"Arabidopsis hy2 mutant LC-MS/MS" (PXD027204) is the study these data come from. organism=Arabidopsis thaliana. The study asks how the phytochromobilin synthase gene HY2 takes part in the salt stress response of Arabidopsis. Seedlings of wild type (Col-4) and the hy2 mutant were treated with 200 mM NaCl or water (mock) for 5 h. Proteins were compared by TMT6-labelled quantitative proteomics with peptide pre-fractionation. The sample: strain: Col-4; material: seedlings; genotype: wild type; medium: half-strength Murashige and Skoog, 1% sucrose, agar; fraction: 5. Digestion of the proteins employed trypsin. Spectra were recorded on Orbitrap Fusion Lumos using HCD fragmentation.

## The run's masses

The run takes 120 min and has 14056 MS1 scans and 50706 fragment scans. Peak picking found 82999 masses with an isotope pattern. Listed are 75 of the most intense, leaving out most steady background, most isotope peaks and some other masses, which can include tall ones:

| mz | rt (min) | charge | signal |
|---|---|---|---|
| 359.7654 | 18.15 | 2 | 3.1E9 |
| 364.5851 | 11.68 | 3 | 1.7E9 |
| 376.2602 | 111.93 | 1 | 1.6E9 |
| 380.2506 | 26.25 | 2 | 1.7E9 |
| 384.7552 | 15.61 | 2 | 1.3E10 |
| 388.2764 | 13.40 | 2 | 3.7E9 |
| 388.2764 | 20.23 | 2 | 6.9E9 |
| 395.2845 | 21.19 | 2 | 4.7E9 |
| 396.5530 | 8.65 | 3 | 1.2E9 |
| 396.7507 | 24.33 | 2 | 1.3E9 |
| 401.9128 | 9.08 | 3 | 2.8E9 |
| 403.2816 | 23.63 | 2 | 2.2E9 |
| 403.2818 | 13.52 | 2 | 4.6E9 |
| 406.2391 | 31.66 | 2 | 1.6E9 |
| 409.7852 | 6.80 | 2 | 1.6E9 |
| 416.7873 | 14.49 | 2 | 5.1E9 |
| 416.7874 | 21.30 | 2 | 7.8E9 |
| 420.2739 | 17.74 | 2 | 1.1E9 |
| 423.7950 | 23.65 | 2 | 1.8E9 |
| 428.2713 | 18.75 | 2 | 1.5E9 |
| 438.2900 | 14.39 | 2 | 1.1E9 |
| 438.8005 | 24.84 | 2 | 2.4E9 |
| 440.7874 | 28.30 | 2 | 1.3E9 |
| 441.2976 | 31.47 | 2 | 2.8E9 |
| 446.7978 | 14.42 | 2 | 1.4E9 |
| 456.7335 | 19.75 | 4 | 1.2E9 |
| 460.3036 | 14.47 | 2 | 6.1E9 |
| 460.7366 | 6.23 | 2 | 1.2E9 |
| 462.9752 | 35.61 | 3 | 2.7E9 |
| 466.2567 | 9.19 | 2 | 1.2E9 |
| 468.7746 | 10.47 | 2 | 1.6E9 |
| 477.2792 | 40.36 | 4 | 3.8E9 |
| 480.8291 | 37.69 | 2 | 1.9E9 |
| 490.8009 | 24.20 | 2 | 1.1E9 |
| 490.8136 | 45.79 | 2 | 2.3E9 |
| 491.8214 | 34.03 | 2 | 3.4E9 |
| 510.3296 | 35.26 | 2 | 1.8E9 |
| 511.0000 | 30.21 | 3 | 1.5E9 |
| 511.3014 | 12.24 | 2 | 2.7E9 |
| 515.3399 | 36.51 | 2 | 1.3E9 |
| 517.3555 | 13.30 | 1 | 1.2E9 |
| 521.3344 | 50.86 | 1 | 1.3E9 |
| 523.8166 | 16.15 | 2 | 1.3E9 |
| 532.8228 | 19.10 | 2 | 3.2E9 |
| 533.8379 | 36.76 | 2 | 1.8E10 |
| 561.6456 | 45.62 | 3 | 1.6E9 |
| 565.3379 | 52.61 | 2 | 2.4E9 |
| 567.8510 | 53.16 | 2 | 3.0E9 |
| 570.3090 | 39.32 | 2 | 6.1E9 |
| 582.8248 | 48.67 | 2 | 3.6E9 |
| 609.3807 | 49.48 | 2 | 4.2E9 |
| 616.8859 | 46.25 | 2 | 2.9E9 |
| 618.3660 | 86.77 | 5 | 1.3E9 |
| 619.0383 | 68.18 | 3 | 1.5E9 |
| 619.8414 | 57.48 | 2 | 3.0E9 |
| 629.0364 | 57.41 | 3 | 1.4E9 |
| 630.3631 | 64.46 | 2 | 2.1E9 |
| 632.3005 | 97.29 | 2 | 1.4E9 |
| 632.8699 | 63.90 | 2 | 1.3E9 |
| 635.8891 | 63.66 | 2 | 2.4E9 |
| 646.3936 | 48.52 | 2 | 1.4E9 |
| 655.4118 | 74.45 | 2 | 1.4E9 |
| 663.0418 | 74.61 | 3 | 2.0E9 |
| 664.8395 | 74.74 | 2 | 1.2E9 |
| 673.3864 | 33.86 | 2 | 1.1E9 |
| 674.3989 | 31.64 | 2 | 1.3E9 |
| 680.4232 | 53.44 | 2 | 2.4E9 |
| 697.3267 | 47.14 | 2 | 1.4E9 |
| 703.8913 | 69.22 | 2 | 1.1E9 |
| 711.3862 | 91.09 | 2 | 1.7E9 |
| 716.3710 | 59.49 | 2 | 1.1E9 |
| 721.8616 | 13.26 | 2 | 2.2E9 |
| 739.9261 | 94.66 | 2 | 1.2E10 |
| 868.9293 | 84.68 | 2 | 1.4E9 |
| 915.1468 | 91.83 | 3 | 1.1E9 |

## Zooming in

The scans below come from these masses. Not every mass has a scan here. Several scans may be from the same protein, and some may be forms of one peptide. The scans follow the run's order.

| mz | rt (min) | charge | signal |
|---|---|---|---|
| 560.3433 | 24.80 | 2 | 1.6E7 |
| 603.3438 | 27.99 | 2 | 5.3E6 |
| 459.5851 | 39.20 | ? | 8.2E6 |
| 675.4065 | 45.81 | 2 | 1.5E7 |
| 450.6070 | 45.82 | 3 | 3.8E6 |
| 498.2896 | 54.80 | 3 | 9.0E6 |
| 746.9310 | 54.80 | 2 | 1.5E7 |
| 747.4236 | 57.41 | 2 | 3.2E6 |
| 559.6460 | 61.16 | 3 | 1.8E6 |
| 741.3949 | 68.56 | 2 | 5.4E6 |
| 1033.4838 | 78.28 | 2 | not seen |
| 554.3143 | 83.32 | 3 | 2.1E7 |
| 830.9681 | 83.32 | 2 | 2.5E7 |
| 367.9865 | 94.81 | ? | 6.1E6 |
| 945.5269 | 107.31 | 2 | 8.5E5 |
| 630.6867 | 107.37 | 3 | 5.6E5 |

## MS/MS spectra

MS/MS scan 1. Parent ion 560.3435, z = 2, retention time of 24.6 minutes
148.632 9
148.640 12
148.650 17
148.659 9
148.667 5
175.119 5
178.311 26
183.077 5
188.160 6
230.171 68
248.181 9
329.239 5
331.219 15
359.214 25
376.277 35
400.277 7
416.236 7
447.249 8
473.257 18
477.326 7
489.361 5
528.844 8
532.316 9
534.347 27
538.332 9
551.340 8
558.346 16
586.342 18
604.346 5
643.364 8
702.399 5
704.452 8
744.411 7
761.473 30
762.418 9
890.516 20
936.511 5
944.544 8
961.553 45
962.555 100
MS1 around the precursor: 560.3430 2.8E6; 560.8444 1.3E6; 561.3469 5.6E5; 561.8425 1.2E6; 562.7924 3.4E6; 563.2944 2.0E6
Peak assignments:
230.171	cleaved tag
331.219	a1+
359.214	b1+
376.277	y1+
416.236	b2+
473.257	b3+
477.326	y2+
534.347	y3+
551.340	parent-H2O++
558.346	a4+
586.342	b4+
643.364	b5+
704.452	y5+
744.411	b6+
761.473	y6+
Best candidate: (tmt)-EGGIGTK(tmt)
Assignment confidence: 90%
Competing matches: (tmt)-EGGITGK(tmt) (confidence 10%)
From: La-related protein 1A (LARP1A, Q940X9)

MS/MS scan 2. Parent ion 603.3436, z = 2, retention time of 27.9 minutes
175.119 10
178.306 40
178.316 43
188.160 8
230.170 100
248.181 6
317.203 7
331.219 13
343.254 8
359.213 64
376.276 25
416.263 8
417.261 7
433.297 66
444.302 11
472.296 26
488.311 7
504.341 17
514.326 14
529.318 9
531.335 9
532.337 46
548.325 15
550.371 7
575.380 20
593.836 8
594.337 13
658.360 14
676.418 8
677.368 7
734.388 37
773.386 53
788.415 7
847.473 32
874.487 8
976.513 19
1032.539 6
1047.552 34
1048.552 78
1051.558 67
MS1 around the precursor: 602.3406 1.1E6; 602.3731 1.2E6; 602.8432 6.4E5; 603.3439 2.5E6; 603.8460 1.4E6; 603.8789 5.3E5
Peak assignments:
230.170	cleaved tag
331.219	a1+
359.213	b1+
376.276	y1+
433.297	y2+
444.302	a2+
472.296	b2+
529.318	b3+
548.325	y3+
594.337	parent-H2O++
658.360	b4+
677.368	y4+
734.388	y5+
773.386	b5+
847.473	y6+
Best candidate: (tmt)-EIGEDGK(tmt)
Assignment confidence: 99%
From: FAD/NAD(P)-binding oxidoreductase family protein (C24_LOCUS4625, A0A5S9WQ23)

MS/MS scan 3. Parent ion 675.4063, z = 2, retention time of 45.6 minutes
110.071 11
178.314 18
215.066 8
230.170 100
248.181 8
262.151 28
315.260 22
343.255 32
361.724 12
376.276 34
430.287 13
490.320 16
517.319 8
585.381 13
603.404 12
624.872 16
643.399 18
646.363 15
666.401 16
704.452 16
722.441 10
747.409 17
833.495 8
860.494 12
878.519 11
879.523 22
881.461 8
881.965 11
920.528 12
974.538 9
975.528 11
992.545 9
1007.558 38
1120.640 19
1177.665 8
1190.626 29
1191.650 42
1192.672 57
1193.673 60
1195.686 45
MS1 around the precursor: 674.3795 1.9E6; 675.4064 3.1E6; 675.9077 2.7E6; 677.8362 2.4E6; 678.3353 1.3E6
Peak assignments:
230.170	cleaved tag
315.260	a1+
343.255	b1+
376.276	y1+
430.287	b2+
490.320	y2+
517.319	b3+
603.404	y3+
646.363	b4+
666.401	parent-H2O++
704.452	y4+
747.409	b5+
833.495	y5+
860.494	b6+
920.528	y6+
974.538	b7+
1007.558	y7+
Best candidate: (tmt)-LSSETLNK(tmt)
Assignment confidence: 99%
From: FAD/NAD(P)-binding oxidoreductase family protein (C24_LOCUS4625, A0A5S9WQ23)

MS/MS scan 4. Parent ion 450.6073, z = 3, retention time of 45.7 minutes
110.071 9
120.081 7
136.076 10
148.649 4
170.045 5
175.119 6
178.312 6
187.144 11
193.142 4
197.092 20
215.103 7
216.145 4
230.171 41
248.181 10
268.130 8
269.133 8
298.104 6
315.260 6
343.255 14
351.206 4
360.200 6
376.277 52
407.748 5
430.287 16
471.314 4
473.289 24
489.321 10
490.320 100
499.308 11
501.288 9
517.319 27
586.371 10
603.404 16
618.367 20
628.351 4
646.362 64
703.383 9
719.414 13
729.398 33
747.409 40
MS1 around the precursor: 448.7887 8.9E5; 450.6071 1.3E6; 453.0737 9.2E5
The same neutral mass as scan 3, at another charge and at about the same time. The peaks in common include that scan's b1+, b2+, b3+, b4+, b5+, y1+, y2+ and y3+.
Peak assignments:
230.171	cleaved tag
315.260	a1+
343.255	b1+
376.277	y1+
430.287	b2+
473.289	y2-NH3+
489.321	a3+
490.320	y2+
499.308	b3-H2O+
517.319	b3+
603.404	y3+
618.367	a4+
628.351	b4-H2O+
646.362	b4+
719.414	a5+
729.398	b5-H2O+
747.409	b5+
Best candidate: (tmt)-LSSETLNK(tmt)
Assignment confidence: 99%
From: FAD/NAD(P)-binding oxidoreductase family protein (C24_LOCUS4625, A0A5S9WQ23)

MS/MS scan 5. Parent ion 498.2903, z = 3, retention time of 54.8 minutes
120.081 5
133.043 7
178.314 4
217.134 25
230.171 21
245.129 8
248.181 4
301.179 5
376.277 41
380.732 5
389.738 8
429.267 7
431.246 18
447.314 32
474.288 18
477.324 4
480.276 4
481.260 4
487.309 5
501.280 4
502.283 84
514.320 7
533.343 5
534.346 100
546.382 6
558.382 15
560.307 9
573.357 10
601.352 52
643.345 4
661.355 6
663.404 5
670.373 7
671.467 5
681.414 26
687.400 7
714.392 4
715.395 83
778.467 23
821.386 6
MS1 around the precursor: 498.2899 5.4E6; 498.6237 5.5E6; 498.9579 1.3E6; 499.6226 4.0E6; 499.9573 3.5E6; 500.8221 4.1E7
Peak assignments:
120.081	F immonium
217.134	internal-PF-CO
230.171	cleaved tag
245.129	internal-PF
376.277	y1+
380.732	y5-H2O++
389.738	y5++
431.246	b2+
447.314	y2+
474.288	a3+
502.283	b3+
534.346	y3+
573.357	a4+
601.352	b4+
663.404	y4-H2O+
681.414	y4+
687.400	a5+
715.395	b5+
778.467	y5+
Best candidate: (tmt)-SNAVNPFSAK(tmt)
Assignment confidence: 99%
From: Threonine synthase 1, chloroplastic (TS1, Q9S7B5)

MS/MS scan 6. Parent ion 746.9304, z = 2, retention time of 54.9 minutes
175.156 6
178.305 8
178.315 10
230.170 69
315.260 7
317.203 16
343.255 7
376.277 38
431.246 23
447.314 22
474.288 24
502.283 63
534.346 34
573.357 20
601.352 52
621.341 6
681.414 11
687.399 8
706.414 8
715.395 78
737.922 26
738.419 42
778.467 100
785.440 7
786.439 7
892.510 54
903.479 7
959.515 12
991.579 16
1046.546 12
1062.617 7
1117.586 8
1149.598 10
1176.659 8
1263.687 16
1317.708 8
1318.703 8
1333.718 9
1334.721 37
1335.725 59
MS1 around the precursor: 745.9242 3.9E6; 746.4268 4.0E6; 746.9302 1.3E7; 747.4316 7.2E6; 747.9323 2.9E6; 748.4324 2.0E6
Same neutral mass as scan 5, at another charge and at about the same time. The peaks in common include that scan's b3+, b4+, b5+, y1+, y2+, y3+, y4+ and y5+.
Peak assignments:
230.170	cleaved tag
317.203	b1+
376.277	y1+
431.246	b2+
447.314	y2+
474.288	a3+
502.283	b3+
534.346	y3+
573.357	a4+
601.352	b4+
681.414	y4+
687.399	a5+
715.395	b5+
737.922	parent-H2O++
738.419	parent-NH3++
778.467	y5+
892.510	y6+
959.515	b7+
991.579	y7+
1046.546	b8+
1062.617	y8+
1117.586	b9+
1176.659	y9+
Best candidate: (tmt)-SNAVNPFSAK(tmt)
Assignment confidence: 99%
From: Threonine synthase 1, chloroplastic (TS1, Q9S7B5)

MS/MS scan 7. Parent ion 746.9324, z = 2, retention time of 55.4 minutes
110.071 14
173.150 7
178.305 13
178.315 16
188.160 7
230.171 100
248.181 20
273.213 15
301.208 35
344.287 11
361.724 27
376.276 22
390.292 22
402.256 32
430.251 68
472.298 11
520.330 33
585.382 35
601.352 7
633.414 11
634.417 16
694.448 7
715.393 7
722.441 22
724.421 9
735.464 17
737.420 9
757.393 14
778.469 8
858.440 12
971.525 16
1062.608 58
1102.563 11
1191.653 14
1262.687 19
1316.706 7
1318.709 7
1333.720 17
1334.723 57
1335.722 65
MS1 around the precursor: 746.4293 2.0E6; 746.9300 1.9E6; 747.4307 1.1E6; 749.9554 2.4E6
Same neutral mass as scan 5, at another charge. Recurring here: that scan's b4+, b5+, y1+ and y5+.
Peak assignments:
230.171	cleaved tag
376.276	y1+
601.352	b4+
715.393	b5+
778.469	y5+
1062.608	y8+
Best candidate: (tmt)-SNAVNPFSAK(tmt)
Assignment confidence: 90%
From: Threonine synthase 1, chloroplastic (TS1, Q9S7B5)

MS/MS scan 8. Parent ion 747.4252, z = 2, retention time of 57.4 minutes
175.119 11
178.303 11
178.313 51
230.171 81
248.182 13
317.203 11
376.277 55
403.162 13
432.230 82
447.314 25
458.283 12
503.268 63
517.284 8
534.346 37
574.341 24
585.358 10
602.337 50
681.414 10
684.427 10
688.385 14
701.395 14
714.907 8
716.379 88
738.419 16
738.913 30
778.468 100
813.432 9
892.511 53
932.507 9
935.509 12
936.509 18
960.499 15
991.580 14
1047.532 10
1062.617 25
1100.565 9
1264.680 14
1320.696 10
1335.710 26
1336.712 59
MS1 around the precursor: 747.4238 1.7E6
Relative to scan 7, this peptide measures about 0.99 Da heavier. Shared peaks include that scan's y1+, y5+ and y8+. Shifted by that mass: scan 7's b4+ to 602.337, b5+ to 716.379.
Peak assignments:
230.171	cleaved tag
317.203	b1+
376.277	y1+
432.230	b2+
447.314	y2+
503.268	b3+
534.346	y3+
574.341	a4+
602.337	b4+
681.414	y4+
688.385	a5+
716.379	b5+
738.419	parent-H2O++
738.913	parent-NH3++
778.468	y5+
813.432	b6+
892.511	y6+
932.507	a7+
960.499	b7+
991.580	y7+
1047.532	b8+
1062.617	y8+
1100.565	b9-H2O+
Best candidate: (tmt)-SN(deam)AVNPFSAK(tmt)
Assignment confidence: 99%
From: Threonine synthase 1, chloroplastic (TS1, Q9S7B5)

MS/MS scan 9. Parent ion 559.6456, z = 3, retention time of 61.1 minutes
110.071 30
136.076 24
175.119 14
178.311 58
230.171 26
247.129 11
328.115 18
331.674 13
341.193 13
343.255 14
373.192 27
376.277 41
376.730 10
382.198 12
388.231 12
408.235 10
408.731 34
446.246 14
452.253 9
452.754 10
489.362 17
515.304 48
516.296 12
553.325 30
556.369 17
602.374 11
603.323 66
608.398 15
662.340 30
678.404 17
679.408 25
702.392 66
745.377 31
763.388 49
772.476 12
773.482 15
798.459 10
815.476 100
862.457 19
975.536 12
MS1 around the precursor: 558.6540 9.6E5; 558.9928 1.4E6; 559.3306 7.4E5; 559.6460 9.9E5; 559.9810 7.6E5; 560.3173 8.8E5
Peak assignments:
175.119	y1+
230.171	cleaved tag
388.231	y3+
515.304	b3+
603.323	y5+
662.340	b4+
702.392	y6+
745.377	b5-H2O+
763.388	b5+
798.459	b6-CH4SO+
815.476	y7+
862.457	b6+
975.536	b7+
Best candidate: (tmt)-DLGM(ox)TVLVSQVNR
Assignment confidence: 98%
From: Threonine synthase 1, chloroplastic (TS1, Q9S7B5)

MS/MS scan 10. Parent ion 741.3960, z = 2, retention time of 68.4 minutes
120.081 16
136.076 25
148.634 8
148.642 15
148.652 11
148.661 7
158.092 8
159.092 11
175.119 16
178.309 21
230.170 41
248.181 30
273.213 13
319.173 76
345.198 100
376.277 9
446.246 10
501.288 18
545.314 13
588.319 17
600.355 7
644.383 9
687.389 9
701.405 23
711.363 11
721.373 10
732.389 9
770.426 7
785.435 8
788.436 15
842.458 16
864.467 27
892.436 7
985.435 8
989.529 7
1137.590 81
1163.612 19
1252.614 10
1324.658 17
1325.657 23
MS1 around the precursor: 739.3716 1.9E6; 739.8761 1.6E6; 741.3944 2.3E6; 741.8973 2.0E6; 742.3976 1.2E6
Peak assignments:
120.081	F immonium
158.092	y1-NH3+
175.119	y1+
230.170	cleaved tag
319.173	y3+
345.198	b1+
501.288	b3+
588.319	b4+
687.389	b5+
732.389	parent-H2O++
770.426	b6-H2O+
788.436	b6+
1137.590	y11+
1163.612	b9+
Best candidate: (tmt)-N(deam)GVSVTIFDSGR
Assignment confidence: 99%
From: FAD/NAD(P)-binding oxidoreductase family protein (C24_LOCUS4625, A0A5S9WQ23)

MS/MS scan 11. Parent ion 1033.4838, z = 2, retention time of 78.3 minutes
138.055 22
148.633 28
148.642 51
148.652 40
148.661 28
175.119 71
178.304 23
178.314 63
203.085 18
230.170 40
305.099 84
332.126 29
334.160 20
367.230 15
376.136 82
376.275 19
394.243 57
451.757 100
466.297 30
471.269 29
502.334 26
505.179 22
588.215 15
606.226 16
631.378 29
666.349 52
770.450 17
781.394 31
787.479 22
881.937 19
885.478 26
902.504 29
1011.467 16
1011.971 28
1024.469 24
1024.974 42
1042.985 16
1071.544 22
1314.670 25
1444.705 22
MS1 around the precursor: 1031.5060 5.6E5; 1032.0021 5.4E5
Peak assignments:
175.119	y1+
203.085	internal-MA
305.099	b2+
332.126	internal-MAE
376.136	b3+
502.334	y4+
505.179	b4+
588.215	b5-H2O+
606.226	b5+
631.378	y5+
666.349	y12++
770.450	y6-NH3+
781.394	y14++
787.479	y6+
885.478	y7-NH3+
902.504	y7+
1024.469	parent-H2O++
1024.974	parent-NH3++
1071.544	y9-NH3+
1314.670	y12-NH3+
Best candidate: (ac)-MMAETEGSVADDRELITR
Assignment confidence: 99%
From: La-related protein 1A (LARP1A, Q940X9)

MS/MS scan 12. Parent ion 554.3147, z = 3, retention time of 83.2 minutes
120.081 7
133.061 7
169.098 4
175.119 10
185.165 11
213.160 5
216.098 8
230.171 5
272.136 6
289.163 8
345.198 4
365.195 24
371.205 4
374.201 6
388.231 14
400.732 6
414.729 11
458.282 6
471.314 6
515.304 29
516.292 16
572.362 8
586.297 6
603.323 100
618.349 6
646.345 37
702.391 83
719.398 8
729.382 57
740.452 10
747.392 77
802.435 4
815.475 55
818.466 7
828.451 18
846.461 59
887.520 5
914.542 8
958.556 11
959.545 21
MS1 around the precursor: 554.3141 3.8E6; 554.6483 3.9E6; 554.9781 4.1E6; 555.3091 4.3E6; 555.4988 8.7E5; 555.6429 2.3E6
Against scan 9, the neutral mass is about 15.99 Da lighter. Shared peaks include that scan's b3+, y1+, y3+, y5+, y6+ and y7+. Shifted by that mass: that scan's b4+ to 646.345, b5+ to 747.392, b6+ to 846.461, b7+ to 959.545.
Peak assignments:
175.119	y1+
185.165	internal-VL-CO
213.160	internal-VL
216.098	internal-SQ
230.171	cleaved tag
272.136	y2-NH3+
289.163	y2+
345.198	b1+
371.205	y3-NH3+
388.231	y3+
458.282	b2+
515.304	b3+
516.292	y4+
586.297	y5-NH3+
603.323	y5+
618.349	a4+
646.345	b4+
702.391	y6+
719.398	a5+
729.382	b5-H2O+
747.392	b5+
815.475	y7+
818.466	a6+
828.451	b6-H2O+
846.461	b6+
914.542	y8+
959.545	b7+
Best candidate: (tmt)-DLGMTVLVSQVNR
Assignment confidence: 99%
From: Threonine synthase 1, chloroplastic (TS1, Q9S7B5)

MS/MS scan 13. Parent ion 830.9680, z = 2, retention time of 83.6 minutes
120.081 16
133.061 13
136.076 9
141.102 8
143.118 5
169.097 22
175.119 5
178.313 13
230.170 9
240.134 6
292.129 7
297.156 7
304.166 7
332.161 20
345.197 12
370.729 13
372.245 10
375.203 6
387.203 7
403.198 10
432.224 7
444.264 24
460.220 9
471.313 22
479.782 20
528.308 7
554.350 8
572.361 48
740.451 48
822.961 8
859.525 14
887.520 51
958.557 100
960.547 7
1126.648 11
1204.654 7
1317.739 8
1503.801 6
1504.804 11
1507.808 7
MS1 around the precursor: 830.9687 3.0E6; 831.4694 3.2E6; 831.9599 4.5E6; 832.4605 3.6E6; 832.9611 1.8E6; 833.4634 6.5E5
Peak assignments:
175.119	y1+
230.170	cleaved tag
345.197	b1+
Best candidate: (tmt)-DLGMTVLVSQVNR
Assignment confidence: 60%
From: Threonine synthase 1, chloroplastic (TS1, Q9S7B5), if the peptide is right

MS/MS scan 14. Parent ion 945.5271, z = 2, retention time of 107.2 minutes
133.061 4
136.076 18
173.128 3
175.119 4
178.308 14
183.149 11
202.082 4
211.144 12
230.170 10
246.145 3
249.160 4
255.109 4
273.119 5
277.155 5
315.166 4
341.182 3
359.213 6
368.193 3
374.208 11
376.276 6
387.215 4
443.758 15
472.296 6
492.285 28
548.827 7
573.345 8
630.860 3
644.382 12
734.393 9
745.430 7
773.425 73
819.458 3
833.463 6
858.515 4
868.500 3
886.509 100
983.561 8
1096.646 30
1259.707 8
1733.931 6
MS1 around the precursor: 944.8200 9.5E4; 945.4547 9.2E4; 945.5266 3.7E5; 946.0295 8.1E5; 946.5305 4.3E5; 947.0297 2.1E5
Peak assignments:
133.061	y1+
136.076	Y immonium
183.149	internal-LP-CO
202.082	internal-NS
211.144	internal-LP
230.170	cleaved tag
246.145	y2+
249.160	internal-IY-CO
255.109	internal-ANS-H2O
273.119	internal-ANS
277.155	internal-IY
315.166	y3-H2O+
359.213	b1+
374.208	internal-PIY
472.296	b2+
573.345	b3+
644.382	b4+
745.430	a5+
773.425	b5+
858.515	a6+
868.500	b6-H2O+
886.509	b6+
983.561	b7+
1096.646	b8+
1259.707	b9+
Best candidate: (tmt)-EITAELPIYLANSLN
Assignment confidence: 99%
From: Threonine synthase 1, chloroplastic (TS1, Q9S7B5)

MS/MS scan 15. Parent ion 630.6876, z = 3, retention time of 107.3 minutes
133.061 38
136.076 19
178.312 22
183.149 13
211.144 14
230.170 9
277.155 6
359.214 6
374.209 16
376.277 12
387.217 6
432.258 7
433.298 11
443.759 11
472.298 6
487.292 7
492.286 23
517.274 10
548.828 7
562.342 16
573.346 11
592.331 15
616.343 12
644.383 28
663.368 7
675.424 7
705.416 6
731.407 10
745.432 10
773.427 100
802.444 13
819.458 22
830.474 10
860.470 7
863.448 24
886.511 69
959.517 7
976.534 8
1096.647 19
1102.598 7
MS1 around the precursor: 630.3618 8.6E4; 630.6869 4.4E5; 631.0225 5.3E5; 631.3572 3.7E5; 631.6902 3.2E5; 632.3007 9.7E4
Same neutral mass as scan 14, at another charge and at about the same time. The peaks in common include that scan's b1+, b2+, b3+, b4+, b5+, b6+, b8+ and y1+.
Peak assignments:
133.061	y1+
136.076	Y immonium
183.149	internal-LP-CO
211.144	internal-LP
230.170	cleaved tag
277.155	internal-IY
359.214	b1+
374.209	internal-PIY
472.298	b2+
487.292	internal-LPIY
573.346	b3+
644.383	b4+
745.432	a5+
773.427	b5+
886.511	b6+
1096.647	b8+
Best candidate: (tmt)-EITAELPIYLANSLN
Assignment confidence: 99%
From: Threonine synthase 1, chloroplastic (TS1, Q9S7B5)

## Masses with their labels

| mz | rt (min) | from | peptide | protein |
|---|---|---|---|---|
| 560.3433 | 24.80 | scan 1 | (tmt)-EGGIGTK(tmt) | LARP1A |
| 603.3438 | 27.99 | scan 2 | (tmt)-EIGEDGK(tmt) | FAD/NAD(P)-binding oxidoreductase family protein (A0A5S9WQ23) |
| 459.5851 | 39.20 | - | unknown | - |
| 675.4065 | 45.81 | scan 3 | (tmt)-LSSETLNK(tmt) | FAD/NAD(P)-binding oxidoreductase family protein (A0A5S9WQ23) |
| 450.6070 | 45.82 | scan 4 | (tmt)-LSSETLNK(tmt) | FAD/NAD(P)-binding oxidoreductase family protein (A0A5S9WQ23) |
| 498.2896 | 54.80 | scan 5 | (tmt)-SNAVNPFSAK(tmt) | TS1 |
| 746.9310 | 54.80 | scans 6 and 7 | (tmt)-SNAVNPFSAK(tmt) | TS1 |
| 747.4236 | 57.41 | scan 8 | (tmt)-SN(deam)AVNPFSAK(tmt) | TS1 |
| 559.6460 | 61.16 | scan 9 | (tmt)-DLGM(ox)TVLVSQVNR | TS1 |
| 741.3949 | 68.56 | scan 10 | (tmt)-N(deam)GVSVTIFDSGR | FAD/NAD(P)-binding oxidoreductase family protein (A0A5S9WQ23) |
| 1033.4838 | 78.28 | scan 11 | (ac)-MMAETEGSVADDRELITR | LARP1A |
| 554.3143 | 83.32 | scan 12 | (tmt)-DLGMTVLVSQVNR | TS1 |
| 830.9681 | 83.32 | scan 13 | (tmt)-DLGMTVLVSQVNR (uncertain) | TS1, if the peptide is right |
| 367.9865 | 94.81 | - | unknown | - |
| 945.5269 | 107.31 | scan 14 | (tmt)-EITAELPIYLANSLN | TS1 |
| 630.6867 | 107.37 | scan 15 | (tmt)-EITAELPIYLANSLN | TS1 |

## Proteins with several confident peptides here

- Scans 1 and 11: 2 peptides of La-related protein 1A (LARP1A, Q940X9). These scans cover residues 1-25 of its 826 residues.
- Scans 2, 3, 4 and 10: 3 peptides of FAD/NAD(P)-binding oxidoreductase family protein (C24_LOCUS4625, A0A5S9WQ23). These scans cover residues 182-193, 204-210 and 434-441 of its 524 residues.
- Scans 5, 6, 7, 8, 9, 12, 14 and 15: 3 peptides of Threonine synthase 1, chloroplastic (TS1, Q9S7B5). These scans cover residues 73-82, 204-216 and 290-304 of its 526 residues. Scan 13 may belong here too.